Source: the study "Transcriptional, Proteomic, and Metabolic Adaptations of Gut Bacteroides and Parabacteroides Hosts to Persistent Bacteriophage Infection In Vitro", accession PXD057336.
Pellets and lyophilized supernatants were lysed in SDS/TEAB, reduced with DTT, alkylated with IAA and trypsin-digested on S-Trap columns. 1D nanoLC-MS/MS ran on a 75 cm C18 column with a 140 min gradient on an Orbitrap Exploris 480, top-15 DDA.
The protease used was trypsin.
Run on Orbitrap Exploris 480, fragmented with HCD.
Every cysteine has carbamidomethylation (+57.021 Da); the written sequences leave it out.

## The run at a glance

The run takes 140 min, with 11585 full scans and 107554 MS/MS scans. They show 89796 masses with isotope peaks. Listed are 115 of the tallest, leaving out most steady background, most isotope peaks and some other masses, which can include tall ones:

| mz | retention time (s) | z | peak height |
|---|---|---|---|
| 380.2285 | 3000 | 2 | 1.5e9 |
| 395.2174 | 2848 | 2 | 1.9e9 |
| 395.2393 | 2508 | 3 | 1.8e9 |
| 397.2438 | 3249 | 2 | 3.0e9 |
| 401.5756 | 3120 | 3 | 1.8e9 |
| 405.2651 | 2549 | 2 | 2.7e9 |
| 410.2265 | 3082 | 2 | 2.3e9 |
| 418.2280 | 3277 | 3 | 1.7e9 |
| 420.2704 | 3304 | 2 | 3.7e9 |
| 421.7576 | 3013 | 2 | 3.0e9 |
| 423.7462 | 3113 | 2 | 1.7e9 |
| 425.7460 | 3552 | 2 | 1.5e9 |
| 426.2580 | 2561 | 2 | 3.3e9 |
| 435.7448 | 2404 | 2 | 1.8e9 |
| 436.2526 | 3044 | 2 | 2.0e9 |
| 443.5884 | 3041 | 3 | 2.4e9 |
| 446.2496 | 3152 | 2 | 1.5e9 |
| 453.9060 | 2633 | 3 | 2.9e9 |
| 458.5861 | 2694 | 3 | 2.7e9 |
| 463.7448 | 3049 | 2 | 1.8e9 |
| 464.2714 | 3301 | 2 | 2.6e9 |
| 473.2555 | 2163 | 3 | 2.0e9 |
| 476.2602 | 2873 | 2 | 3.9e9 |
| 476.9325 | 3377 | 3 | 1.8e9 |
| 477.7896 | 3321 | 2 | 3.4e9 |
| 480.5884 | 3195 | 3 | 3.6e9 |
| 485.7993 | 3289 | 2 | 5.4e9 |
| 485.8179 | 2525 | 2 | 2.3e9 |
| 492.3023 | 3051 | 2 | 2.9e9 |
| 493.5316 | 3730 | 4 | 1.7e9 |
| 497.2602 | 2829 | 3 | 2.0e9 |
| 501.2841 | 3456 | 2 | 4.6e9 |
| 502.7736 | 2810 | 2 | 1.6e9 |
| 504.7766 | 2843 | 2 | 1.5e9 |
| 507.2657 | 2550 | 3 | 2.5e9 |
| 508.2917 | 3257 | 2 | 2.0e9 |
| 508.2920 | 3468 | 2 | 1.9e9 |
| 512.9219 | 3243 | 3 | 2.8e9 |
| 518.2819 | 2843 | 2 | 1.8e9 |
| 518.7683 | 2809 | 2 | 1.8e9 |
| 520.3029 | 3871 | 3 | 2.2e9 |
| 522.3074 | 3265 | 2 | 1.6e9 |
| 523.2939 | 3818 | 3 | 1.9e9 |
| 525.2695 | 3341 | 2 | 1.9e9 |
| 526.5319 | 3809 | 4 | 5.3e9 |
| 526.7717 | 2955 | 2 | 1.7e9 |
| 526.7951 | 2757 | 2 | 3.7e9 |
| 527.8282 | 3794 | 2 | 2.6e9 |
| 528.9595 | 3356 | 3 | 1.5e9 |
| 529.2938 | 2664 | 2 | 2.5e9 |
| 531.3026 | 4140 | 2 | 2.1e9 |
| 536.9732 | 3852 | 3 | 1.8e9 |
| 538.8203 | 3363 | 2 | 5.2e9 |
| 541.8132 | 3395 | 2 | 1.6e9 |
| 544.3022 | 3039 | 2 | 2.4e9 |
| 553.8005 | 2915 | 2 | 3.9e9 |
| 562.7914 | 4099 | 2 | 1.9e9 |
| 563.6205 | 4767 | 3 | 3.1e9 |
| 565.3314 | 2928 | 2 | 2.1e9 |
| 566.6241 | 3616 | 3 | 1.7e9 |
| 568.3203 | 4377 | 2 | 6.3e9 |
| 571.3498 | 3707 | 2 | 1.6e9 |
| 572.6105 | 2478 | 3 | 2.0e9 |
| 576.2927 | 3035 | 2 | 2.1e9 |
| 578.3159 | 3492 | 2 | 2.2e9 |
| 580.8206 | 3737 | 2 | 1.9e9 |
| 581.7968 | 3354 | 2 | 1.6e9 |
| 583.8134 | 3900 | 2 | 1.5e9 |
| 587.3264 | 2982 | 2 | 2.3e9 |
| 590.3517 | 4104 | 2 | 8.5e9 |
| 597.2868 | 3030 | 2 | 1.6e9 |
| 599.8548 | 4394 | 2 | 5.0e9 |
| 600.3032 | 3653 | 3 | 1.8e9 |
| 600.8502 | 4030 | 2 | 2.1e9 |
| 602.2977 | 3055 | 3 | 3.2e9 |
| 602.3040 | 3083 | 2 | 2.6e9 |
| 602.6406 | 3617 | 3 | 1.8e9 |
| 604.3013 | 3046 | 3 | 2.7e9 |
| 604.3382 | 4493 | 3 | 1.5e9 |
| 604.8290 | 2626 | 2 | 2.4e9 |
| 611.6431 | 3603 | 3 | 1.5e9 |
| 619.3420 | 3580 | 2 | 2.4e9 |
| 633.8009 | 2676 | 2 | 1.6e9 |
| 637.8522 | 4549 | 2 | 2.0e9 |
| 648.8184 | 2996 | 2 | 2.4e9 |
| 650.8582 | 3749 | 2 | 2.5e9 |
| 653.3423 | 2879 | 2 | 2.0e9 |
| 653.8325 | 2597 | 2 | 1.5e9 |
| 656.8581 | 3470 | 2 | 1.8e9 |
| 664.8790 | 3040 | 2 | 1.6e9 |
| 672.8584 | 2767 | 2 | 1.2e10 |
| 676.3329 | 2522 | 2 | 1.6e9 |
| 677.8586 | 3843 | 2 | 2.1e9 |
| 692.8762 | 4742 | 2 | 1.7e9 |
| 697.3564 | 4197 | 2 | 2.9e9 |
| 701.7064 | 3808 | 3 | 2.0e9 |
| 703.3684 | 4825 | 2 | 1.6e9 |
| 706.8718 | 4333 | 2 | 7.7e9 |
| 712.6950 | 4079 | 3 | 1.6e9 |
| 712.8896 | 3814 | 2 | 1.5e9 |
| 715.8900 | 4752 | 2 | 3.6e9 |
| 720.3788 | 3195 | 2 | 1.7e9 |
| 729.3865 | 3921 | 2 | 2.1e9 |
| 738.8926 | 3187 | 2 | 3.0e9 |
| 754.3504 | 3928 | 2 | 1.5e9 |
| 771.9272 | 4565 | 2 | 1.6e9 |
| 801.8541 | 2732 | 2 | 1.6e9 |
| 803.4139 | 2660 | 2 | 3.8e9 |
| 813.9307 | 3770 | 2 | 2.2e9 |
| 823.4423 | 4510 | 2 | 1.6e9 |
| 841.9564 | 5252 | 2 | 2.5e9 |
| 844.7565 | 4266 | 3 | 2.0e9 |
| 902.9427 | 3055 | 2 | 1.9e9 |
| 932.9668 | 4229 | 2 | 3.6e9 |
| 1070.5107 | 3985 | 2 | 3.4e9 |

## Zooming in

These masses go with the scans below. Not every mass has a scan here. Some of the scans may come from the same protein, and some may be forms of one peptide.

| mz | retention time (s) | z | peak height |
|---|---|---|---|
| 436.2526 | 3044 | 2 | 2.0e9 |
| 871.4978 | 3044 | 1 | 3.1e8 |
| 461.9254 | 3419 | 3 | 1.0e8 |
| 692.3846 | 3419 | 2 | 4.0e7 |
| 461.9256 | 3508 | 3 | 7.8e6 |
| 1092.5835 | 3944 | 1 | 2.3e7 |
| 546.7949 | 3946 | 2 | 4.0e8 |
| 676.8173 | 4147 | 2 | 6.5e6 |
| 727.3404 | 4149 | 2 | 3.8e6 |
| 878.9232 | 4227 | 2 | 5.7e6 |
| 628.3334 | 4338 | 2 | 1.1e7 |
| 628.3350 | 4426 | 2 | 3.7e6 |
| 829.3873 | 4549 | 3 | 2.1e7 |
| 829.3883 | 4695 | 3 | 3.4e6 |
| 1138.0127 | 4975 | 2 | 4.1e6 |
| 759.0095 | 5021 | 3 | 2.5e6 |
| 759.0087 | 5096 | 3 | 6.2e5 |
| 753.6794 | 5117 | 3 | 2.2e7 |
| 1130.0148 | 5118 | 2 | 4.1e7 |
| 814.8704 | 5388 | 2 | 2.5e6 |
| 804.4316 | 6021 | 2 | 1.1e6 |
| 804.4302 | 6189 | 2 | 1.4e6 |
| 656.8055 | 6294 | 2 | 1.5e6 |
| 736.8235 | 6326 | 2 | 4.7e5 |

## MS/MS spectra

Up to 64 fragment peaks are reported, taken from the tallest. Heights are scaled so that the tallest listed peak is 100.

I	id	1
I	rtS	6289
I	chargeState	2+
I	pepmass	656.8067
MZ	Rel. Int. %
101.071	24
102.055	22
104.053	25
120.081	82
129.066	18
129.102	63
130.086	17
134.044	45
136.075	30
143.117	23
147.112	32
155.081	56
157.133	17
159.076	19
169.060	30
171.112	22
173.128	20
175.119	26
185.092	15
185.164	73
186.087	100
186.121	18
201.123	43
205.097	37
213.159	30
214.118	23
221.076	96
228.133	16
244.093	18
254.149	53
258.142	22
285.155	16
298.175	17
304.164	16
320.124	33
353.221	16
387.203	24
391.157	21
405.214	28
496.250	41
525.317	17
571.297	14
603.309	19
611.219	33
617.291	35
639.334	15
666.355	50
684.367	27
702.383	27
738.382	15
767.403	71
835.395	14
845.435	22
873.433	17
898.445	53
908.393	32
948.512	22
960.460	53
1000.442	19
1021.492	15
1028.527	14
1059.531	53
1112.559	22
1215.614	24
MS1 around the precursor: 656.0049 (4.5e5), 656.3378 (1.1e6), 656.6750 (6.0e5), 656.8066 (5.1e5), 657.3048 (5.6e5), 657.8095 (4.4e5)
Annotated peaks: 134.04 (y1 +D) | 221.08 (y2 +S) | 611.22 (y6) | 908.39 (y9 +PSI) | 205.10 (b2 +FG) | 304.16 (b3 +V) | 405.21 (b4 +T) | 702.38 (b7 +PSI) | 1021.49 (b10 +FGD) | 387.20 (b4-H2O) | 571.30 (b6-H2O) | 684.37 (b7-H2O) | 244.09 (internal GDA) | 258.14 (internal GVT) | 298.18 (internal VTP) | 320.12 (internal FGD) | 391.16 (internal FGDA) | 617.29 (internal PSIFGD) | 120.08 (F immonium)
Best match: FGVTPSIFGDASD
How sure: 99%

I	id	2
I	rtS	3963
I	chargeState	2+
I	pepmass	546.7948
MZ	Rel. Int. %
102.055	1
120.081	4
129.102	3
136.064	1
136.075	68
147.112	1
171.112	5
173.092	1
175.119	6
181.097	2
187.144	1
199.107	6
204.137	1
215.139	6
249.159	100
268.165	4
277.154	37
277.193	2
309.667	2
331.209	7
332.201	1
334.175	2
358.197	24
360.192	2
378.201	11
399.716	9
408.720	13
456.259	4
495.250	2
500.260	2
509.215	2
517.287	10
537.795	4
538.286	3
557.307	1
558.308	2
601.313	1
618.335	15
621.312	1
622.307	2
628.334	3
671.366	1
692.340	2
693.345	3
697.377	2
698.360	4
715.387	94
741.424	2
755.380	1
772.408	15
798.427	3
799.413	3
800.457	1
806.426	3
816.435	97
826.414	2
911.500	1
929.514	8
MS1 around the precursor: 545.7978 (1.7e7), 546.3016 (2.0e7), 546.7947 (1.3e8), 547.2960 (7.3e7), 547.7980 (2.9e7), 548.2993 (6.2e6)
Annotated peaks: 175.12 (y1 +R) | 331.21 (y3 +GV) | 517.29 (y4 +W) | 618.34 (y5 +T) | 715.39 (y6 +P) | 358.20 (y6(2+)) | 816.44 (y7 +T) | 408.72 (y7(2+)) | 929.51 (y8 +I) | 277.15 (b2 +YI) | 378.20 (b3 +T) | 500.26 (y4-NH3) | 601.31 (y5-NH3) | 697.38 (y6-H2O) | 698.36 (y6-NH3) | 798.43 (y7-H2O) | 799.41 (y7-NH3) | 399.72 (y7-H2O(2+)) | 911.50 (y8-H2O) | 456.26 (y8-H2O(2+)) | 360.19 (b3-H2O) | 249.16 (a2) | 538.29 (prec-NH3(2+)) | 171.11 (internal TP-CO) | 181.10 (internal TP-H2O) | 187.14 (internal IT-CO) | 199.11 (internal TP) | 215.14 (internal IT) | 136.08 (Y immonium)
Best match: YITPTWGVR
How sure: 99%

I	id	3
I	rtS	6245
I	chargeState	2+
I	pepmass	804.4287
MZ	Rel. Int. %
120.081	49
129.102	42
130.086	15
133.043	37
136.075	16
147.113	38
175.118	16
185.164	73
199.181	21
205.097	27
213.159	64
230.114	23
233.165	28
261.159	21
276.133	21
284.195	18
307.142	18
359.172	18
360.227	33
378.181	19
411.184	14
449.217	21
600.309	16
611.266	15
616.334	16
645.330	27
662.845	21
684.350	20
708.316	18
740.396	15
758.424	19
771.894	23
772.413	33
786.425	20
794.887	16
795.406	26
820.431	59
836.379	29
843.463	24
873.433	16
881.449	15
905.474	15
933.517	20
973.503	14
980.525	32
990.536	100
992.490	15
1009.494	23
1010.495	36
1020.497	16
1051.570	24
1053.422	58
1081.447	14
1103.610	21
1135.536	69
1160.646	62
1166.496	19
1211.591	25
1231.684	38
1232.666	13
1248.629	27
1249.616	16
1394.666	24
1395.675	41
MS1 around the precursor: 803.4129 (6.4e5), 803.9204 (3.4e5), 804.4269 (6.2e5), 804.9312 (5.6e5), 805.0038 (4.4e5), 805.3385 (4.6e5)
Annotated peaks: 147.11 (y1 +K) | 616.33 (y5) | 820.43 (y7 +GF) | 933.52 (y8 +L) | 990.54 (y9 +G) | 1103.61 (y10 +L) | 1160.65 (y11 +G) | 1231.68 (y12 +A) | 205.10 (b2 +FG) | 276.13 (b3 +A) | 129.10 (y1-H2O) | 130.09 (y1-NH3) | 973.50 (y9-NH3) | 359.17 (b4-H2O) | 600.31 (b7-H2O) | 230.11 (internal GAT) | 284.20 (internal LGL) | 120.08 (F immonium)
Best match: FGATAGLGLGFNLNQK
How sure: 99%
Probable co-eluting peptide: QIADEAMDAAACIGCGACVAACK [z=3] - 307.14 (y2) | 378.18 (y3) | 449.22 (y4) | 708.32 (y6) | 836.38 (y8) | 1053.42 (y10)

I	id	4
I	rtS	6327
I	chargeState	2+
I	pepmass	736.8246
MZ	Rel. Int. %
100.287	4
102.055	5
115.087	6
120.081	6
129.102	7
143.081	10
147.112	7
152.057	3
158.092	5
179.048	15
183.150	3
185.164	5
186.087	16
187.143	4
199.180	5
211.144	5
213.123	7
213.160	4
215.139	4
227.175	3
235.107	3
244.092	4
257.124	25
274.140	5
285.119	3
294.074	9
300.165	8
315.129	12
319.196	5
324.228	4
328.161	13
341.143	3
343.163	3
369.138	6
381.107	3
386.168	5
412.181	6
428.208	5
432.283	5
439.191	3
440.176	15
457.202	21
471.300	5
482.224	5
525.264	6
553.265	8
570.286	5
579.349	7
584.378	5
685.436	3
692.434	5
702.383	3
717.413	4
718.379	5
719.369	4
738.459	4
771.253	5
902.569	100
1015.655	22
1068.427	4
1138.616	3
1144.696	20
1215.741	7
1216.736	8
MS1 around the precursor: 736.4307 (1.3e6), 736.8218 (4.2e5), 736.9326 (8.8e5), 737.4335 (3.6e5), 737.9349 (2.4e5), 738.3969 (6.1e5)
Against scan 1, this peptide measures about 160.04 Da heavier. Recurring here: scan 1's b7. Shifted by that mass: scan 1's y1 to 294.07 (y2 here), y2 to 381.11 (y3 here), y6 to 771.25 (y7 here), y9 to 1068.43 (y10 here).
Annotated peaks: 179.05 (y1 +C) | 294.07 (y2 +D) | 381.11 (y3 +S) | 771.25 (y7) | 1068.43 (y10 +PSI) | 702.38 (b7) | 120.08 (F immonium)
Best match: FGVTPSIFGDASDC
How sure: 75%
Other candidates: other [25%]

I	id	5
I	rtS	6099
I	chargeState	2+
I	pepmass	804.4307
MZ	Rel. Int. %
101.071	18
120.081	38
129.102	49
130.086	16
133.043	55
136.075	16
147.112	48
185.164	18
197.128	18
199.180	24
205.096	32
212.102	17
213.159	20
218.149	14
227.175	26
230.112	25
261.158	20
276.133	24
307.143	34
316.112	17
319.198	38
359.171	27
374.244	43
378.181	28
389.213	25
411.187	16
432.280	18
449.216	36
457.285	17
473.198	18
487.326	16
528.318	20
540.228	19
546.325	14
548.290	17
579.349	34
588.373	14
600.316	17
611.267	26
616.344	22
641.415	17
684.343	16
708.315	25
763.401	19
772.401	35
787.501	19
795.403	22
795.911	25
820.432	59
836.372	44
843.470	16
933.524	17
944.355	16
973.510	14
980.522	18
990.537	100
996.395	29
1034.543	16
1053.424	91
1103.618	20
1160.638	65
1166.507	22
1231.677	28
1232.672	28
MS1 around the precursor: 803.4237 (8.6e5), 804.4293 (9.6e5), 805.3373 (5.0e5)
The same precursor as scan 3, but 2 min earlier. Shared peaks include that scan's b3, y1, y5, y7, y9, y10, y11 and y12.
Annotated peaks: 147.11 (y1 +K) | 389.21 (y3 +NQ) | 616.34 (y5 +NL) | 763.40 (y6 +F) | 820.43 (y7 +G) | 990.54 (y9 +GL) | 1103.62 (y10 +L) | 1160.64 (y11 +G) | 1231.68 (y12 +A) | 205.10 (b2 +FG) | 276.13 (b3 +A) | 129.10 (y1-H2O) | 130.09 (y1-NH3) | 973.51 (y9-NH3) | 359.17 (b4-H2O) | 600.32 (b7-H2O) | 795.91 (prec-NH3(2+)) | 212.10 (internal GAT-H2O) | 230.11 (internal GAT) | 101.07 (Q immonium) | 120.08 (F immonium) | 1232.67 (y12+i)
Best match: FGATAGLGLGFNLNQK
How sure: 99%
Probable co-eluting peptide: QIADEAMDAAACIGCGACVAACK [z=3] - 307.14 (y2) | 378.18 (y3) | 449.22 (y4) | 708.32 (y6) | 836.37 (y8) | 1053.42 (y10) | 1166.51 (y11)

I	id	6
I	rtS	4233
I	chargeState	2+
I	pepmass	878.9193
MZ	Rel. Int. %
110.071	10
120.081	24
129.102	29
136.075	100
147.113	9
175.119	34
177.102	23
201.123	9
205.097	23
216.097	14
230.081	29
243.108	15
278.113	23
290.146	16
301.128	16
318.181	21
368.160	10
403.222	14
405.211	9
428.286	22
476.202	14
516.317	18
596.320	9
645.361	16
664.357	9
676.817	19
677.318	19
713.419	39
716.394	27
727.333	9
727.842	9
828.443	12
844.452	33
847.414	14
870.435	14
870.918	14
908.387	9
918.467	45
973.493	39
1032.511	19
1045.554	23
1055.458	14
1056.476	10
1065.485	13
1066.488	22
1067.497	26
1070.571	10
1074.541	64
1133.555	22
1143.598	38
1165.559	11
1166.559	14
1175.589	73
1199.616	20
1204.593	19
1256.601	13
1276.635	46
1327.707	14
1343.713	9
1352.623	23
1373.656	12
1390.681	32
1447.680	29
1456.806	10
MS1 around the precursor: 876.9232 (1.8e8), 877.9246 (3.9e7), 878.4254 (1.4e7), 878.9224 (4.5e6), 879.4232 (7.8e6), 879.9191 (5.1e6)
Against scan 1, the neutral mass is about 444.23 Da heavier. Recurring here: that scan's b2 and b4. Moved by the same mass: that scan's y6 to 1055.46 (y9 here), y9 to 1352.62 (y12 here).
Annotated peaks: 147.11 (y1 +K) | 908.39 (y8) | 1055.46 (y9 +F) | 1352.62 (y12 +PSI) | 676.82 (y12(2+)) | 727.33 (y13(2+) +T) | 205.10 (b2 +FG) | 405.21 (b4 +VT) | 129.10 (y1-H2O) | 177.10 (a2) | 120.08 (F immonium) | 677.32 (y12(2+)+i)
Best match: FGVTPSIFGDASDCRK
How sure: 90%

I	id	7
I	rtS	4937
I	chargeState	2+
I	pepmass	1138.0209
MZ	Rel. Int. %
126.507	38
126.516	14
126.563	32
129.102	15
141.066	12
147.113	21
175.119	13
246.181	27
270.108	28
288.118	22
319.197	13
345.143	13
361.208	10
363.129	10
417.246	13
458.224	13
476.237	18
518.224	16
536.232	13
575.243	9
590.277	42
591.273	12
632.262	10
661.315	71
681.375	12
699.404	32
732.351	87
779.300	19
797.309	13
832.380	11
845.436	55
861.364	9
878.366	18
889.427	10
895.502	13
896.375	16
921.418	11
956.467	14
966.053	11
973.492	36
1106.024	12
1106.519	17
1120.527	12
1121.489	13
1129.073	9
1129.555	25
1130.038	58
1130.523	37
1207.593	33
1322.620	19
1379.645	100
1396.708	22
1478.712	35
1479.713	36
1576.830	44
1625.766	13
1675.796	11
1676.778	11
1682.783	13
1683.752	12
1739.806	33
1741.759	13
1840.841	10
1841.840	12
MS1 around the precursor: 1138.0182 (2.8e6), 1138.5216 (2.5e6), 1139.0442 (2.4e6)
Annotated peaks: 147.11 (y1 +K) | 246.18 (y2 +V) | 361.21 (y3 +D) | 476.24 (y4 +D) | 590.28 (y5 +N) | 661.32 (y6 +A) | 732.35 (y7 +A) | 845.44 (y8 +L) | 973.49 (y9 +Q) | 1207.59 (y11 +AY) | 1322.62 (y12 +D) | 1379.65 (y13 +G) | 1478.71 (y14 +V) | 1682.78 (y16 +GM[+15.9949]) | 1840.84 (y18 +TG) | 288.12 (b3 +GTE) | 536.23 (b5 +FT) | 797.31 (b8 +GGM[+15.9949]) | 896.38 (b9 +V) | 129.10 (y1-H2O) | 458.22 (y4-H2O) | 956.47 (y9-NH3) | 1675.80 (y17-CH4SO) | 141.07 (b2-H2O) | 270.11 (b3-H2O) | 518.22 (b5-H2O) | 575.24 (b6-H2O) | 632.26 (b7-H2O) | 779.30 (b8-H2O) | 832.38 (b9-CH4SO) | 878.37 (b9-H2O) | 1479.71 (y14+i) | 1841.84 (y18+i)
Best match: GTEFTGGM[+15.9949]VGDAYQLAANDDVK
How sure: 90%

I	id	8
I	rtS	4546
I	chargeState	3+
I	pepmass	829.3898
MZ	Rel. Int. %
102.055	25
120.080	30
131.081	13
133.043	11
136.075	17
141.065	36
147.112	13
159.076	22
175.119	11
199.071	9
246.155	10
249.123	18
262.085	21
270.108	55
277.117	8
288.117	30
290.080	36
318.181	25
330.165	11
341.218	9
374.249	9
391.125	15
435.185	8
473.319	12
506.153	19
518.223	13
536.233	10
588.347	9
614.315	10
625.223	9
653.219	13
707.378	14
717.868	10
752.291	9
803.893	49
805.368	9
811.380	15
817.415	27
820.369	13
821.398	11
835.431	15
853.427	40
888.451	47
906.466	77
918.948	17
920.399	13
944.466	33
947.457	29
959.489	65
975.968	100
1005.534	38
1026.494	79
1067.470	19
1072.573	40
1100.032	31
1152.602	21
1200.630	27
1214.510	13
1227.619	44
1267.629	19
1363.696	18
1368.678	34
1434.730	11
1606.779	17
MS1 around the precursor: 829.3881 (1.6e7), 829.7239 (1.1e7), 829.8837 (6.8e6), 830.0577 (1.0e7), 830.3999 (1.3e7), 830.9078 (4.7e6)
Annotated peaks: 175.12 (y1 +R) | 246.16 (y2 +A) | 374.25 (y3 +K) | 473.32 (y4 +V) | 588.35 (y5 +D) | 817.42 (y7 +ND) | 888.45 (y8 +A) | 959.49 (y9 +A) | 1072.57 (y10 +L) | 1200.63 (y11 +Q) | 1363.70 (y12 +Y) | 1434.73 (y13 +A) | 717.87 (y13(2+)) | 1606.78 (y15 +GD) | 803.89 (y15(2+)) | 853.43 (y16(2+) +V) | 918.95 (y17(2+) +M) | 947.46 (y18(2+) +G) | 975.97 (y19(2+) +G) | 1026.49 (y20(2+) +T) | 1100.03 (y21(2+) +F) | 159.08 (b2 +GT) | 288.12 (b3 +E) | 435.19 (b4 +F) | 536.23 (b5 +T) | 141.07 (b2-H2O) | 270.11 (b3-H2O) | 518.22 (b5-H2O) | 131.08 (a2) | 249.12 (internal FT) | 277.12 (internal EF) | 102.06 (E immonium) | 120.08 (F immonium) | 136.08 (Y immonium)
Best match: GTEFTGGMVGDAYQLAANDDVKAR
How sure: 99%
Probable co-eluting peptide: CETDFVAQNADFIK [z=2] - 147.11 (y1) | 290.08 (b2) | 391.13 (b3) | 506.15 (b4) | 653.22 (b5) | 752.29 (b6) | 835.43 (y7) | 906.47 (y8) | 1005.53 (y9) | 1152.60 (y10) | 1267.63 (y11) | 1368.68 (y12)

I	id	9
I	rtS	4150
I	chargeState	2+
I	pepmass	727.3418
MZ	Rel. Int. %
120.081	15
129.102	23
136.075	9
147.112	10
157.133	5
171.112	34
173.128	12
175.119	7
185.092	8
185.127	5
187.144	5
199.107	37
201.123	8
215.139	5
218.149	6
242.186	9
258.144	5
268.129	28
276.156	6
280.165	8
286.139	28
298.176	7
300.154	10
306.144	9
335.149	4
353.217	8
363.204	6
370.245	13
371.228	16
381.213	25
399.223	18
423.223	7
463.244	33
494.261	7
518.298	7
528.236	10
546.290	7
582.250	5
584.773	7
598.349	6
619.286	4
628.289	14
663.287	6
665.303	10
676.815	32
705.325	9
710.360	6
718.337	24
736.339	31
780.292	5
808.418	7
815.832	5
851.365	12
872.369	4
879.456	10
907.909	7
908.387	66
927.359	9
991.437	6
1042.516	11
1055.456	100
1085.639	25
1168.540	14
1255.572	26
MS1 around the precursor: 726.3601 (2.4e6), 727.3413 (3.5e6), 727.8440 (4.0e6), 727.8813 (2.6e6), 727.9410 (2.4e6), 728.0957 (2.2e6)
Compared with scan 6, the neutral mass is about 303.15 Da lighter. Shared peaks include that scan's y1, y8, y9 and y12(2+).
Annotated peaks: 147.11 (y1 +K) | 463.24 (y3 +CR) | 665.30 (y5 +SD) | 736.34 (y6 +A) | 851.37 (y7 +D) | 908.39 (y8 +G) | 1055.46 (y9 +F) | 528.24 (y9(2+)) | 1168.54 (y10 +I) | 584.77 (y10(2+)) | 1255.57 (y11 +S) | 628.29 (y11(2+)) | 676.82 (y12(2+) +P) | 199.11 (b2 +TP) | 286.14 (b3 +S) | 399.22 (b4 +I) | 546.29 (b5 +F) | 718.34 (b7 +GD) | 991.44 (b10 +ASD) | 129.10 (y1-H2O) | 619.29 (y11-H2O(2+)) | 268.13 (b3-H2O) | 381.21 (b4-H2O) | 171.11 (a2) | 258.14 (a3) | 371.23 (a4) | 518.30 (a5) | 173.13 (internal SI-CO) | 185.09 (internal PS) | 201.12 (internal SI) | 280.17 (internal PSI-H2O) | 298.18 (internal PSI) | 120.08 (F immonium)
Best match: TPSIFGDASDCRK
How sure: 99%

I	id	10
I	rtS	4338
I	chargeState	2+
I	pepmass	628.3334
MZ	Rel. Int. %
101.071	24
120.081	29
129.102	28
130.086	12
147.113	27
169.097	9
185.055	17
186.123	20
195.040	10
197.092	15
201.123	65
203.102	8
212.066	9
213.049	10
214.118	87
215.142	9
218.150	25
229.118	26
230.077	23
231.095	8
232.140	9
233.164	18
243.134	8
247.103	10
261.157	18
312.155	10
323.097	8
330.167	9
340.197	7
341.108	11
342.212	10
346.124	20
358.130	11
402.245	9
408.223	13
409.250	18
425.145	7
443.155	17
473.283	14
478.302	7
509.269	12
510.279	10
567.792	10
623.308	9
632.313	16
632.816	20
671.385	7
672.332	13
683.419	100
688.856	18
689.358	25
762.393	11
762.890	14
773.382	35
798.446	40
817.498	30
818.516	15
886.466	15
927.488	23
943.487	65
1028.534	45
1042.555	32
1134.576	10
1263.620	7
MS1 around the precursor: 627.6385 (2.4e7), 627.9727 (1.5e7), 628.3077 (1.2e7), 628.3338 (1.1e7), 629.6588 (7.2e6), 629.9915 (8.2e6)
Annotated peaks: 147.11 (y1 +K) | 261.16 (y3 +GG) | 408.22 (y4 +F) | 509.27 (y5 +T) | 672.33 (y6 +Y) | 773.38 (y7 +T) | 886.47 (y8 +L) | 943.49 (y9 +G) | 1042.56 (y10 +V) | 214.12 (b2 +VN) | 129.10 (y1-H2O) | 130.09 (y1-NH3) | 197.09 (b2-NH3) | 186.12 (a2) | 120.08 (F immonium)
Best match: VNVGLTYTFGGK
How sure: 90%

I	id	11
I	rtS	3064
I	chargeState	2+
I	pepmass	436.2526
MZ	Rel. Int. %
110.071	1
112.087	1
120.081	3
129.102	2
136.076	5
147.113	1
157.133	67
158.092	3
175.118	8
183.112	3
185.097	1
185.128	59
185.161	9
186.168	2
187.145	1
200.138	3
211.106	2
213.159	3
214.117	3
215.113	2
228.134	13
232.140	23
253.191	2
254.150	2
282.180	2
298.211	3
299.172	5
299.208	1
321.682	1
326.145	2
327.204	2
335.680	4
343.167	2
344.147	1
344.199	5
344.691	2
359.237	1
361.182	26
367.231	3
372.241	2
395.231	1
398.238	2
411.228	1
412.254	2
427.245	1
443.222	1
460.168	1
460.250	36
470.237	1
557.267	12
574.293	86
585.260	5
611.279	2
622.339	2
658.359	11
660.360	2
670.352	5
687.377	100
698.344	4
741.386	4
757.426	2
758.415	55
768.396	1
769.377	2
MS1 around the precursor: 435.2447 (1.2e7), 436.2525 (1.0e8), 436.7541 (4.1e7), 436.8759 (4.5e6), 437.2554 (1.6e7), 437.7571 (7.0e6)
Annotated peaks: 175.12 (y1 +R) | 232.14 (y2 +G) | 361.18 (y3 +E) | 460.25 (y4 +V) | 574.29 (y5 +N) | 687.38 (y6 +L) | 758.42 (y7 +A) | 185.13 (b2 +LA) | 298.21 (b3 +L) | 412.25 (b4 +N) | 158.09 (y1-NH3) | 215.11 (y2-NH3) | 443.22 (y4-NH3) | 557.27 (y5-NH3) | 670.35 (y6-NH3) | 335.68 (y6-NH3(2+)) | 741.39 (y7-NH3) | 395.23 (b4-NH3) | 157.13 (a2) | 427.25 (prec-H2O(2+)) | 200.14 (internal LN-CO) | 214.12 (internal NV) | 228.13 (internal LN) | 299.17 (internal ALN) | 327.20 (internal LNV) | 398.24 (internal ALNV) | 112.09 (R-NH3 immonium)
Best match: LALNVEGR
How sure: 99%

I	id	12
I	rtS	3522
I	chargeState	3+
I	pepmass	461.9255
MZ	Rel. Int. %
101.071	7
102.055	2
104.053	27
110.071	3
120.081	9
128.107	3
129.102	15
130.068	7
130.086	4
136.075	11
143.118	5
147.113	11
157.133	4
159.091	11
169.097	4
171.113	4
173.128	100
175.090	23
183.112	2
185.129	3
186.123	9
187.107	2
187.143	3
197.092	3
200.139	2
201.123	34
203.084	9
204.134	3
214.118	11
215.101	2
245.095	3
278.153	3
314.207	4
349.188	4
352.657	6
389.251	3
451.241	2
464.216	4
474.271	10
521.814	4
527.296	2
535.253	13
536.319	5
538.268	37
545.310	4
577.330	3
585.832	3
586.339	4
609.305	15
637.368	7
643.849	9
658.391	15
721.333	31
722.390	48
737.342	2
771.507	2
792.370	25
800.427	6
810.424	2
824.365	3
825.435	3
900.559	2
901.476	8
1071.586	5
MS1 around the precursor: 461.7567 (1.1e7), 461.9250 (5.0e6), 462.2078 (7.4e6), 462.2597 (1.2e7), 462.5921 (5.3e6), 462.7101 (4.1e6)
Relative to scan 10, the neutral mass is about 128.10 Da heavier. The peaks in common include that scan's b2 and y1. Moved by the same mass: that scan's y3 to 389.25 (y4 here), y4 to 536.32 (y5 here), y5 to 637.37 (y6 here), y6 to 800.43 (y7 here), y7 to 901.48 (y8 here).
Annotated peaks: 147.11 (y1 +K) | 389.25 (y4 +GGK) | 536.32 (y5 +F) | 637.37 (y6 +T) | 800.43 (y7 +Y) | 901.48 (y8 +T) | 451.24 (y8(2+)) | 1071.59 (y10 +GL) | 585.83 (y11(2+) +V) | 214.12 (b2 +VN) | 129.10 (y1-H2O) | 130.09 (y1-NH3) | 527.30 (y10-H2O(2+)) | 197.09 (b2-NH3) | 186.12 (a2) | 120.08 (F immonium) | 136.08 (Y immonium)
Best match: VNVGLTYTFGGKK
How sure: 95%
Probable co-eluting peptide: MAWADAMK [z=2] - 203.08 (b2) | 278.15 (y2) | 349.19 (y3) | 464.22 (y4) | 535.25 (y5) | 721.33 (y6) | 792.37 (y7)

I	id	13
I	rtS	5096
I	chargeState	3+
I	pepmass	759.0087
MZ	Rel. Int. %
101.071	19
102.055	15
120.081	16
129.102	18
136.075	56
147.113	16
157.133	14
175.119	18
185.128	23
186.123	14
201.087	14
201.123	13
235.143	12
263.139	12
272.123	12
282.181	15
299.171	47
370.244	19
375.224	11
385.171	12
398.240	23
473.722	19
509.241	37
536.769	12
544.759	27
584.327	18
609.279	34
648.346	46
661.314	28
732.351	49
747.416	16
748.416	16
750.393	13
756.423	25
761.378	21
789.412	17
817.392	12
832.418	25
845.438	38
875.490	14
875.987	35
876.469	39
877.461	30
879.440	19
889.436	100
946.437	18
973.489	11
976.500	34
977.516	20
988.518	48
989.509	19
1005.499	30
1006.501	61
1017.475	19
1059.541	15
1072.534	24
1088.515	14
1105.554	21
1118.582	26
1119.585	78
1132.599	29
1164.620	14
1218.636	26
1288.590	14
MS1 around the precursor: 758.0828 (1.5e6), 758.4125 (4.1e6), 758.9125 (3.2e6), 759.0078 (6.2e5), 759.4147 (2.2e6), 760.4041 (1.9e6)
The same neutral mass as scan 7, at another charge, but 3 min later. The peaks in common include scan 7's y1, y6, y7, y8 and y9.
Annotated peaks: 147.11 (y1 +K) | 661.31 (y6) | 732.35 (y7 +A) | 845.44 (y8 +L) | 973.49 (y9 +Q) | 129.10 (y1-H2O) | 101.07 (Q immonium) | 102.06 (E immonium) | 120.08 (F immonium) | 136.08 (Y immonium)
Best match: GTEFTGGM[+15.9949]VGDAYQLAANDDVK
How sure: 60%
Other candidates: other [40%]
Probable co-eluting peptide: IANVLEEVPQTFR [z=2] - 175.12 (y1) | 185.13 (b2) | 299.17 (b3) | 398.24 (b4) | 648.35 (y5) | 747.42 (y6) | 1005.50 (y8) | 1118.58 (y9)

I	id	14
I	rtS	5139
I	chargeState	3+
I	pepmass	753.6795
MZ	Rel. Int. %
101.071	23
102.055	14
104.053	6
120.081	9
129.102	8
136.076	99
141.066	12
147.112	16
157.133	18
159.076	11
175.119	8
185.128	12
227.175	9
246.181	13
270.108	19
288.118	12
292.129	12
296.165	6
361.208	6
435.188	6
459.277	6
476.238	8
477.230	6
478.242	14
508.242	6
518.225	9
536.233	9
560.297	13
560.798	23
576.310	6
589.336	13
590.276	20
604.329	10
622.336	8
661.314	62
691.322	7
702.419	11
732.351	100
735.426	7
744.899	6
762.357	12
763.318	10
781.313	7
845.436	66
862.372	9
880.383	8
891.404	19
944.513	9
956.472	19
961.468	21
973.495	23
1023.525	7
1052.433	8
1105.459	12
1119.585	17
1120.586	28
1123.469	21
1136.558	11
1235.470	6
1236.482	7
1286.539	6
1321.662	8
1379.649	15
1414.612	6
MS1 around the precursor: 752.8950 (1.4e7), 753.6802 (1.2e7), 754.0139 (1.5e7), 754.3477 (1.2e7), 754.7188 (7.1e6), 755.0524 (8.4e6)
Relative to scan 7, this peptide measures about 16.01 Da lighter. The peaks in common include that scan's y3, y4, y5, y6, y7, y8, y9 and y13. Shifted by that mass: scan 7's b8 to 781.31, b9 to 880.38.
Annotated peaks: 147.11 (y1 +K) | 246.18 (y2 +V) | 361.21 (y3 +D) | 476.24 (y4 +D) | 590.28 (y5 +N) | 661.31 (y6 +A) | 732.35 (y7 +A) | 845.44 (y8 +L) | 973.50 (y9 +Q) | 1136.56 (y10 +Y) | 1379.65 (y13 +GDA) | 159.08 (b2 +GT) | 288.12 (b3 +E) | 435.19 (b4 +F) | 536.23 (b5 +T) | 781.31 (b8 +GGM) | 880.38 (b9 +V) | 1052.43 (b11 +GD) | 1123.47 (b12 +A) | 1286.54 (b13 +Y) | 129.10 (y1-H2O) | 956.47 (y9-NH3) | 478.24 (y9-H2O(2+)) | 141.07 (b2-H2O) | 270.11 (b3-H2O) | 518.23 (b5-H2O) | 862.37 (b9-H2O) | 1105.46 (b12-H2O) | 508.24 (a5) | 157.13 (internal LA-CO) | 185.13 (internal LA) | 292.13 (internal YQ) | 101.07 (Q immonium) | 102.06 (E immonium) | 104.05 (M immonium) | 120.08 (F immonium) | 136.08 (Y immonium)
Best match: GTEFTGGMVGDAYQLAANDDVK
How sure: 99%
Probable co-eluting peptide: YDTMHGQFDGTIEADVENSK [z=3] - 477.23 (y4) | 691.32 (y6) | 762.36 (y7) | 891.40 (y8)

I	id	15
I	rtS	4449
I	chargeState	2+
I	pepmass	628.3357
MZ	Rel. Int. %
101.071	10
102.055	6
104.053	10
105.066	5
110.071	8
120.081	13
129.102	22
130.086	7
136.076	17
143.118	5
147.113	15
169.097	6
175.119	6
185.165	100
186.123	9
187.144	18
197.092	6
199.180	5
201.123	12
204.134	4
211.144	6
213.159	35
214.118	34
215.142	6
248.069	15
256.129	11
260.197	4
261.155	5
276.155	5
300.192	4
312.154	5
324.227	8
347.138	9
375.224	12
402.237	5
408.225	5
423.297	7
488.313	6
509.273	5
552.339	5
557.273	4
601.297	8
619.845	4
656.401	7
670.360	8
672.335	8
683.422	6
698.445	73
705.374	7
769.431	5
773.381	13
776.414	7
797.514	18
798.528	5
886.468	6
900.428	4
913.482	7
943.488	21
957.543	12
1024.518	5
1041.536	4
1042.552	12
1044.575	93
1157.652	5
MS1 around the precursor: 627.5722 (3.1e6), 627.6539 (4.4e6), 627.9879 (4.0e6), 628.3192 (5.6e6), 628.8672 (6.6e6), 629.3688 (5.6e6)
Same precursor as scan 10, but 2 min later. The peaks in common include that scan's y3, y4, y5, y6, y7, y8, y9 and y10.
Annotated peaks: 147.11 (y1 +K) | 204.13 (y2 +G) | 261.16 (y3 +G) | 408.23 (y4 +F) | 509.27 (y5 +T) | 672.34 (y6 +Y) | 773.38 (y7 +T) | 886.47 (y8 +L) | 943.49 (y9 +G) | 1042.55 (y10 +V) | 214.12 (b2 +VN) | 129.10 (y1-H2O) | 130.09 (y1-NH3) | 197.09 (b2-NH3) | 186.12 (a2) | 120.08 (F immonium) | 136.08 (Y immonium)
Best match: VNVGLTYTFGGK
How sure: 99%
Probable co-eluting peptide: VISCVPLIVEK [z=2] - 213.16 (b2) | 276.16 (y2) | 300.19 (b3) | 375.22 (y3) | 698.45 (y6) | 769.43 (b7) | 797.51 (y7) | 957.54 (y8) | 1044.58 (y9) | 1157.65 (y10)

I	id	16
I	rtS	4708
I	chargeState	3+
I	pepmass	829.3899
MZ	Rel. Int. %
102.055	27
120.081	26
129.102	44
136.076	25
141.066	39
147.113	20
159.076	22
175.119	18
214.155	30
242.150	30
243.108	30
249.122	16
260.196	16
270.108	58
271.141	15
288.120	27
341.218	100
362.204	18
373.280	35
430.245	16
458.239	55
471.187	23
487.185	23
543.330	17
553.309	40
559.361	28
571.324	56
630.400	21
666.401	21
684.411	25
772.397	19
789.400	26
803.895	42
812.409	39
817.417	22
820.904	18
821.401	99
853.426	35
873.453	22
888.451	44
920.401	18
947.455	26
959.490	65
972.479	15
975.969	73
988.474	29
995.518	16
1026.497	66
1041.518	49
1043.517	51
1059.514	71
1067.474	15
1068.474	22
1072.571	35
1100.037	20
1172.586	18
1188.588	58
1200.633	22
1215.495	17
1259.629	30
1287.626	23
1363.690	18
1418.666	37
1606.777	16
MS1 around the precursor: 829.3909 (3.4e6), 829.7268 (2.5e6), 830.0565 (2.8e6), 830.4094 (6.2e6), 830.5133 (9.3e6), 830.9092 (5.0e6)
The same precursor as scan 8, but 3 min later. Recurring here: scan 8's y12, y15, y15(2+), y16(2+), y18(2+), y19(2+), y20(2+) and y21(2+).
Annotated peaks: 175.12 (y1 +R) | 817.42 (y7) | 888.45 (y8 +A) | 959.49 (y9 +A) | 1072.57 (y10 +L) | 1200.63 (y11 +Q) | 1363.69 (y12 +Y) | 1606.78 (y15 +GDA) | 803.90 (y15(2+)) | 853.43 (y16(2+) +V) | 947.46 (y18(2+) +GM) | 975.97 (y19(2+) +G) | 1026.50 (y20(2+) +T) | 1100.04 (y21(2+) +F) | 159.08 (b2 +GT) | 288.12 (b3 +E) | 571.32 (y5-NH3) | 141.07 (b2-H2O) | 270.11 (b3-H2O) | 102.06 (E immonium) | 120.08 (F immonium) | 136.08 (Y immonium)
Best match: GTEFTGGMVGDAYQLAANDDVKAR
How sure: 99%

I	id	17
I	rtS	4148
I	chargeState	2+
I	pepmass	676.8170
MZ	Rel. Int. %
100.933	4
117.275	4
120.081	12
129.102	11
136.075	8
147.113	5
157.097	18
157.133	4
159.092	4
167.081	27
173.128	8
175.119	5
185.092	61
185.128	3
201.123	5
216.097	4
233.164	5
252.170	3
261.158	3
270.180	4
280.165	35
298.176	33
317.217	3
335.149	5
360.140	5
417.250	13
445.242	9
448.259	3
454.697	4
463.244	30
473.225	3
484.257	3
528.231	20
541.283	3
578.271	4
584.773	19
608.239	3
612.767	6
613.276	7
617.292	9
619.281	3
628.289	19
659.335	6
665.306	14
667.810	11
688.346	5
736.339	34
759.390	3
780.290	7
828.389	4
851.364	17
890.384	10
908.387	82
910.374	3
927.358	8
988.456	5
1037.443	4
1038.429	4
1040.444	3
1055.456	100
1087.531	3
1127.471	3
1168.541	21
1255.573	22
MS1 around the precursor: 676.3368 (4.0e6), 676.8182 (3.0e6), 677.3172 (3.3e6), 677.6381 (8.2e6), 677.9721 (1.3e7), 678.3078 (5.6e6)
Against scan 9, this peptide measures about 101.05 Da lighter. The two peak together, so the shorter may have broken off the longer in the ion source. Shared peaks include scan 9's y7, y8, y9, y9(2+), y10, y10(2+), y11 and y11(2+). Shifted by that mass: that scan's b3 to 185.09 (b2 here), b4 to 298.18 (b3 here), b5 to 445.24 (b4 here), b7 to 617.29 (b6 here), b10 to 890.38 (b9 here).
Annotated peaks: 147.11 (y1 +K) | 463.24 (y3 +CR) | 578.27 (y4 +D) | 665.31 (y5 +S) | 736.34 (y6 +A) | 851.36 (y7 +D) | 908.39 (y8 +G) | 454.70 (y8(2+)) | 1055.46 (y9 +F) | 528.23 (y9(2+)) | 1168.54 (y10 +I) | 584.77 (y10(2+)) | 1255.57 (y11 +S) | 628.29 (y11(2+)) | 185.09 (b2 +PS) | 298.18 (b3 +I) | 445.24 (b4 +F) | 617.29 (b6 +GD) | 890.38 (b9 +ASD) | 129.10 (y1-H2O) | 1037.44 (y9-H2O) | 1038.43 (y9-NH3) | 619.28 (y11-H2O(2+)) | 167.08 (b2-H2O) | 280.17 (b3-H2O) | 484.26 (b5-H2O) | 157.10 (a2) | 270.18 (a3) | 417.25 (a4) | 667.81 (prec-H2O(2+)) | 173.13 (internal SI-CO) | 201.12 (internal SI) | 233.16 (internal IF-CO) | 261.16 (internal IF) | 120.08 (F immonium)
Best match: PSIFGDASDCRK
How sure: 99%

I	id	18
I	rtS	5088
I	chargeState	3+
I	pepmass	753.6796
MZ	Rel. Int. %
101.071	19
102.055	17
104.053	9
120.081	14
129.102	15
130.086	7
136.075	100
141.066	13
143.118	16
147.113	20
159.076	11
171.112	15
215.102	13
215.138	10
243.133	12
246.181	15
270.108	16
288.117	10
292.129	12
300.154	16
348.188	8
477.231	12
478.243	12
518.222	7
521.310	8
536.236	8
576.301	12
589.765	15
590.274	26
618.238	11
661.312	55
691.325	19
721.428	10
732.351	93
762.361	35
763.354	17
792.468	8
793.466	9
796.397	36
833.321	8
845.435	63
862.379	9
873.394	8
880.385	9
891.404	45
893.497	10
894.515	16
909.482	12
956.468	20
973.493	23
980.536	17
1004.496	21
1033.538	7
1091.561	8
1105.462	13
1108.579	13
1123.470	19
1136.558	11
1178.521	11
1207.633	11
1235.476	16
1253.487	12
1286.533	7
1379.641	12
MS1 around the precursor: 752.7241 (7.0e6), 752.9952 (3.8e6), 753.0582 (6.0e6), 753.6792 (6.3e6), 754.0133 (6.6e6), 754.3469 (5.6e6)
The same precursor as scan 14. Shared peaks include scan 14's y2, y5, y6, y7, y8, y9, y10 and y13.
Annotated peaks: 147.11 (y1 +K) | 246.18 (y2 +V) | 590.27 (y5 +NDD) | 661.31 (y6 +A) | 732.35 (y7 +A) | 845.44 (y8 +L) | 973.49 (y9 +Q) | 1136.56 (y10 +Y) | 1379.64 (y13 +GDA) | 159.08 (b2 +GT) | 288.12 (b3 +E) | 536.24 (b5 +FT) | 880.39 (b9) | 1123.47 (b12 +GDA) | 1286.53 (b13 +Y) | 129.10 (y1-H2O) | 130.09 (y1-NH3) | 956.47 (y9-NH3) | 478.24 (y9-H2O(2+)) | 141.07 (b2-H2O) | 270.11 (b3-H2O) | 518.22 (b5-H2O) | 862.38 (b9-H2O) | 1105.46 (b12-H2O) | 215.10 (internal DV) | 292.13 (internal YQ) | 101.07 (Q immonium) | 102.06 (E immonium) | 104.05 (M immonium) | 120.08 (F immonium) | 136.08 (Y immonium)
Best match: GTEFTGGMVGDAYQLAANDDVK
How sure: 99%
Probable co-eluting peptide: YDTMHGQFDGTIEADVENSK [z=3] - 348.19 (y3) | 477.23 (y4) | 576.30 (y5) | 691.33 (y6) | 762.36 (y7) | 833.32 (b7) | 891.40 (y8) | 1253.49 (b11)

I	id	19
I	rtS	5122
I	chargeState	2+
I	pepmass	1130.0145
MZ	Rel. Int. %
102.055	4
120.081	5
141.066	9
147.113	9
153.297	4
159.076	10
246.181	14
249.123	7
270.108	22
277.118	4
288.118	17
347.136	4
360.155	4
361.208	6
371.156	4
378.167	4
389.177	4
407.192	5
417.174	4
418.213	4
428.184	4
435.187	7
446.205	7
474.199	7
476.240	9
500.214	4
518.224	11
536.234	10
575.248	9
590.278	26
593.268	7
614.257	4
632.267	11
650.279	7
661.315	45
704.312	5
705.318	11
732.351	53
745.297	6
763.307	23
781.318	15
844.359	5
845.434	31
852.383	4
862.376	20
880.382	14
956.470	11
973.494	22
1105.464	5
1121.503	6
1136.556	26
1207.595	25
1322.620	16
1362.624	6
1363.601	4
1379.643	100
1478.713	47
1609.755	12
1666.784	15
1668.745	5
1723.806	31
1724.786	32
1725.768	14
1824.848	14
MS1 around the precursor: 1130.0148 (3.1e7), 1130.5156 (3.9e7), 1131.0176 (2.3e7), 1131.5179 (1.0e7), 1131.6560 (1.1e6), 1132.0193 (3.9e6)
Same neutral mass as scan 14, at another charge and at about the same time. Shared peaks include that scan's y4, y5, y6, y7, y8, y9, y10 and y13.
Annotated peaks: 147.11 (y1 +K) | 246.18 (y2 +V) | 361.21 (y3 +D) | 476.24 (y4 +D) | 590.28 (y5 +N) | 661.32 (y6 +A) | 732.35 (y7 +A) | 845.43 (y8 +L) | 973.49 (y9 +Q) | 1136.56 (y10 +Y) | 1207.60 (y11 +A) | 1322.62 (y12 +D) | 1379.64 (y13 +G) | 1478.71 (y14 +V) | 1609.76 (y15 +M) | 1666.78 (y16 +G) | 1723.81 (y17 +G) | 1824.85 (y18 +T) | 159.08 (b2 +GT) | 288.12 (b3 +E) | 435.19 (b4 +F) | 536.23 (b5 +T) | 650.28 (b7 +GG) | 781.32 (b8 +M) | 880.38 (b9 +V) | 956.47 (y9-NH3) | 1362.62 (y13-NH3) | 141.07 (b2-H2O) | 270.11 (b3-H2O) | 417.17 (b4-H2O) | 518.22 (b5-H2O) | 575.25 (b6-H2O) | 632.27 (b7-H2O) | 763.31 (b8-H2O) | 862.38 (b9-H2O) | 1105.46 (b12-H2O) | 407.19 (a4) | 1121.50 (prec-NH3(2+)) | 249.12 (internal FT) | 277.12 (internal EF) | 347.14 (internal TGGM) | 360.16 (internal TEF-H2O) | 378.17 (internal TEF) | 102.06 (E immonium) | 120.08 (F immonium)
Best match: GTEFTGGMVGDAYQLAANDDVK
How sure: 99%

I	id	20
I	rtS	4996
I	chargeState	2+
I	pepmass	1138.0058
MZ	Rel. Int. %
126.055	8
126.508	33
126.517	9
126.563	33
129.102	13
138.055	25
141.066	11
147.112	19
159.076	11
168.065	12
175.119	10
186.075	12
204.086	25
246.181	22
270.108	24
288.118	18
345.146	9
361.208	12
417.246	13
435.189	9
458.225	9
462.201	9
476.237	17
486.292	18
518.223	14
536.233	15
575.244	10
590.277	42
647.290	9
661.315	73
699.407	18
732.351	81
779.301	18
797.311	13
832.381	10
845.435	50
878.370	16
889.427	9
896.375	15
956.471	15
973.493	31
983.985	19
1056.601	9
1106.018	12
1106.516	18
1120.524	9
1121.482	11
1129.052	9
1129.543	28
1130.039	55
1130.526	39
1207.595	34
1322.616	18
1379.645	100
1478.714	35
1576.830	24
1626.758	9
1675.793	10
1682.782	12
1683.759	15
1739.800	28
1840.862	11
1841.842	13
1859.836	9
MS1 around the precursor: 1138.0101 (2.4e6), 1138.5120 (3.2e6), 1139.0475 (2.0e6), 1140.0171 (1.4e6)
The same precursor as scan 7. Shared peaks include scan 7's y7, y8, y9, y11, y12, y13, y14 and y16.
Annotated peaks: 147.11 (y1 +K) | 246.18 (y2 +V) | 361.21 (y3 +D) | 476.24 (y4 +D) | 590.28 (y5 +N) | 661.32 (y6 +A) | 732.35 (y7 +A) | 845.44 (y8 +L) | 973.49 (y9 +Q) | 1207.60 (y11 +AY) | 1322.62 (y12 +D) | 1379.65 (y13 +G) | 1478.71 (y14 +V) | 1682.78 (y16 +GM[+15.9949]) | 1739.80 (y17 +G) | 159.08 (b2 +GT) | 288.12 (b3 +E) | 435.19 (b4 +F) | 536.23 (b5 +T) | 797.31 (b8 +GGM[+15.9949]) | 896.38 (b9 +V) | 129.10 (y1-H2O) | 458.23 (y4-H2O) | 956.47 (y9-NH3) | 1675.79 (y17-CH4SO) | 141.07 (b2-H2O) | 270.11 (b3-H2O) | 518.22 (b5-H2O) | 575.24 (b6-H2O) | 779.30 (b8-H2O) | 832.38 (b9-CH4SO) | 878.37 (b9-H2O) | 1106.02 (prec-CH4SO(2+)) | 1106.52 (prec-CH4SO(2+)+i)
Best match: GTEFTGGM[+15.9949]VGDAYQLAANDDVK
How sure: 99%

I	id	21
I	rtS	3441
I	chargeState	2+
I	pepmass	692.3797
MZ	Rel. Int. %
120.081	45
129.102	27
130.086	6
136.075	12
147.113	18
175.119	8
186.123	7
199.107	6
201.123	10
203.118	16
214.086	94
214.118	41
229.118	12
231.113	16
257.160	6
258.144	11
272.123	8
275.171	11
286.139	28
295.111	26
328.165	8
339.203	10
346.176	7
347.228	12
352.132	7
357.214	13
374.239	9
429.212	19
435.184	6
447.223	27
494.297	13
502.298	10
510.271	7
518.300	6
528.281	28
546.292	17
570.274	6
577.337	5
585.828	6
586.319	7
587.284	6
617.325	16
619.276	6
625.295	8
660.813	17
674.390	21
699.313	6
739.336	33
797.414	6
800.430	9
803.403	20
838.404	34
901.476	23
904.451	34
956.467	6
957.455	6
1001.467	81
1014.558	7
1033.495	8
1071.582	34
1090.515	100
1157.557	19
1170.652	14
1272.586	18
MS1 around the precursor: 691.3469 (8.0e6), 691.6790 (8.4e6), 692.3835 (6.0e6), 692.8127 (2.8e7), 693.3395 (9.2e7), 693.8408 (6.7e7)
Same neutral mass as scan 12, in a different charge state. The peaks in common include scan 12's b2, y1, y7, y8, y10 and y11(2+).
Annotated peaks: 147.11 (y1 +K) | 800.43 (y7) | 901.48 (y8 +T) | 1014.56 (y9 +L) | 1071.58 (y10 +G) | 1170.65 (y11 +V) | 585.83 (y11(2+)) | 214.12 (b2 +VN) | 129.10 (y1-H2O) | 130.09 (y1-NH3) | 186.12 (a2) | 120.08 (F immonium) | 136.08 (Y immonium)
Best match: VNVGLTYTFGGKK
How sure: 90%
Probable co-eluting peptide: FM[+15.9949]GETWDQVQK [z=2] - 275.17 (y2) | 295.11 (b2) | 352.13 (b3) | 374.24 (y3) | 502.30 (y4) | 617.33 (y5) | 803.40 (y6) | 904.45 (y7) | 1033.50 (y8) | 1090.52 (y9)

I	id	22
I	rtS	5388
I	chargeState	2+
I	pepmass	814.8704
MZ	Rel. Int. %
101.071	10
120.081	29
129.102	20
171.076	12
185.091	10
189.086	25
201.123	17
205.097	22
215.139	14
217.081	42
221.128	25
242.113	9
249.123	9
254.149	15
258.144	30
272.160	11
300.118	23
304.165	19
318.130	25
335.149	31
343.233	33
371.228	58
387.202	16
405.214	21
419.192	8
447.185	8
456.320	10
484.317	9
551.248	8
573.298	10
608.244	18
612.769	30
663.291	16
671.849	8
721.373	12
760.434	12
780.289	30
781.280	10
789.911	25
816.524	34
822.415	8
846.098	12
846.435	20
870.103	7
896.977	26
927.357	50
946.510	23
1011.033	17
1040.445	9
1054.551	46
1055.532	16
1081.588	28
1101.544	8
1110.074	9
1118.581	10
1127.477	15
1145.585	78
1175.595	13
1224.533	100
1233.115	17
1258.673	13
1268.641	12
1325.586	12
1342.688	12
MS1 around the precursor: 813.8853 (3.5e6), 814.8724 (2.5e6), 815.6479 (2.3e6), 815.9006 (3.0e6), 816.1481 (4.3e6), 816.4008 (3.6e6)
Compared with scan 6, this peptide measures about 128.10 Da lighter. Recurring here: scan 6's b2 and b4. Shifted by that mass, divided by the ion's charge: scan 6's y8 to 780.29 (y7 here), y9 to 927.36 (y8 here), y12 to 1224.53 (y11 here), y12(2+) to 612.77 (y11(2+) here), y13(2+) to 663.29 (y12(2+) here).
Annotated peaks: 335.15 (y2 +CR) | 608.24 (y5 +ASD) | 780.29 (y7 +GD) | 927.36 (y8 +F) | 1040.45 (y9 +I) | 1127.48 (y10 +S) | 1224.53 (y11 +P) | 612.77 (y11(2+)) | 1325.59 (y12 +T) | 663.29 (y12(2+)) | 205.10 (b2 +FG) | 304.17 (b3 +V) | 405.21 (b4 +T) | 387.20 (b4-H2O) | 258.14 (internal GVT) | 120.08 (F immonium)
Best match: FGVTPSIFGDASDCR
How sure: 99%
Probable co-eluting peptide: ITGVIPVDLAVEQM[+15.9949]K [z=2] - 215.14 (b2) | 272.16 (b3) | 371.23 (b4) | 551.25 (y4) | 1145.59 (y10) | 1258.67 (y11)

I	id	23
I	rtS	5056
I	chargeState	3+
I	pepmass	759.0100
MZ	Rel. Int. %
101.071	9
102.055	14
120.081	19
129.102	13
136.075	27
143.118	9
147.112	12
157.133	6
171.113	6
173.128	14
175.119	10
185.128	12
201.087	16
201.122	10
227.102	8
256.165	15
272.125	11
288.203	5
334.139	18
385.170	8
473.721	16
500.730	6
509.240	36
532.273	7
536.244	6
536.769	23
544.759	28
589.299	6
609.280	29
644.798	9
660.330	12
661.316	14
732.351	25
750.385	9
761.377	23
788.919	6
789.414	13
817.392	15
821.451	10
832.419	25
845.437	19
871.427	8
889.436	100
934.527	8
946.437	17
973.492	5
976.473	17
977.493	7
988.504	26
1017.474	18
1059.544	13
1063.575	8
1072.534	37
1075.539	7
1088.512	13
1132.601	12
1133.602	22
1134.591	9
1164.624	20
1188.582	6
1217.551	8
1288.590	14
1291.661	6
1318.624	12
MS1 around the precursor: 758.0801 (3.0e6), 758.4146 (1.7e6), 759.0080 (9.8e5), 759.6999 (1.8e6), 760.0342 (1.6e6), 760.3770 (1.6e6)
Same neutral mass as scan 20, in a different charge state. Shared peaks include that scan's y1, y6, y7, y8 and y9.
Annotated peaks: 147.11 (y1 +K) | 661.32 (y6) | 732.35 (y7 +A) | 845.44 (y8 +L) | 973.49 (y9 +Q) | 129.10 (y1-H2O) | 101.07 (Q immonium) | 102.06 (E immonium) | 120.08 (F immonium) | 136.08 (Y immonium)
Best match: GTEFTGGM[+15.9949]VGDAYQLAANDDVK
How sure: 90%
Probable co-eluting peptide: NNFRDAVEAAEAVGATQDELR [z=3] - 175.12 (y1) | 288.20 (y2) | 532.27 (y4) | 660.33 (y5) | 761.38 (y6) | 817.39 (b7) | 832.42 (y7) | 889.44 (y8) | 946.44 (b8) | 988.50 (y9) | 1017.47 (b9) | 1059.54 (y10) | 1088.51 (b10) | 1188.58 (y11) | 1217.55 (b11) | 1288.59 (b12)

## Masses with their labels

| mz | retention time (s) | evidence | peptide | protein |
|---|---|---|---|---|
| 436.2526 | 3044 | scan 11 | LALNVEGR | OmpA family protein (A0A3E4I2T6) |
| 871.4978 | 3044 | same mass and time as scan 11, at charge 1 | LALNVEGR | OmpA family protein (A0A3E4I2T6) |
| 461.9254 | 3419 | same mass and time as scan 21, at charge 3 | VNVGLTYTFGGKK | OmpA family protein (A0A3E4I2T6) |
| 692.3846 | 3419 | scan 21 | VNVGLTYTFGGKK | OmpA family protein (A0A3E4I2T6) |
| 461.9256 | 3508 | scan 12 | VNVGLTYTFGGKK | OmpA family protein (A0A3E4I2T6) |
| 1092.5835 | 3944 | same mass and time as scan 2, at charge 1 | YITPTWGVR | OmpA family protein (A0A3E4I2T6) |
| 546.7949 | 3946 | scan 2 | YITPTWGVR | OmpA family protein (A0A3E4I2T6) |
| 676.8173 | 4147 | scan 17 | PSIFGDASDCRK | OmpA family protein (A0A3E4I2T6) |
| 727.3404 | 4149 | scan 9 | TPSIFGDASDCRK | OmpA family protein (A0A3E4I2T6) |
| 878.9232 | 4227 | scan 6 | FGVTPSIFGDASDCRK | OmpA family protein (A0A3E4I2T6) |
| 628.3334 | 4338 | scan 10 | VNVGLTYTFGGK | OmpA family protein (A0A3E4I2T6) |
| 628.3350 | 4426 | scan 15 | VNVGLTYTFGGK | OmpA family protein (A0A3E4I2T6) |
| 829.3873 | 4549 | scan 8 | GTEFTGGMVGDAYQLAANDDVKAR | OmpA family protein (A0A3E4I2T6) |
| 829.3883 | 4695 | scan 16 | GTEFTGGMVGDAYQLAANDDVKAR | OmpA family protein (A0A3E4I2T6) |
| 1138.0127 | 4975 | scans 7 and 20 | GTEFTGGM[+15.9949]VGDAYQLAANDDVK | OmpA family protein (A0A3E4I2T6) |
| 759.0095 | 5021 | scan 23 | GTEFTGGM[+15.9949]VGDAYQLAANDDVK | OmpA family protein (A0A3E4I2T6) |
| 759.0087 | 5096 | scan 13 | GTEFTGGM[+15.9949]VGDAYQLAANDDVK (uncertain) | OmpA family protein (A0A3E4I2T6), if the peptide is right |
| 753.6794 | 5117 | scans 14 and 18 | GTEFTGGMVGDAYQLAANDDVK | OmpA family protein (A0A3E4I2T6) |
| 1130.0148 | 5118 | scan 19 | GTEFTGGMVGDAYQLAANDDVK | OmpA family protein (A0A3E4I2T6) |
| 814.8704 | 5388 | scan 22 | FGVTPSIFGDASDCR | OmpA family protein (A0A3E4I2T6) |
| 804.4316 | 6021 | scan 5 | FGATAGLGLGFNLNQK | OmpA family protein (A0A3E4I2T6) |
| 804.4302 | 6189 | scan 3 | FGATAGLGLGFNLNQK | OmpA family protein (A0A3E4I2T6) |
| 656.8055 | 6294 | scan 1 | FGVTPSIFGDASD | OmpA family protein (A0A3E4I2T6) |
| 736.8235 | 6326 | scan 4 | FGVTPSIFGDASDC (uncertain) | OmpA family protein (A0A3E4I2T6), if the peptide is right |

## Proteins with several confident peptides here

- Scans 1, 2, 3, 5, 6, 7, 8, 9, 10, 11, 12, 14, 15, 16, 17, 18, 19, 20, 21, 22 and 23: 12 peptides of OmpA family protein (DWX27_06550, A0A3E4I2T6, Bacteroides intestinalis). These scans cover residues 66-74, 147-210 and 217-229 of its 385 residues. Scans 4 and 13 may belong here too.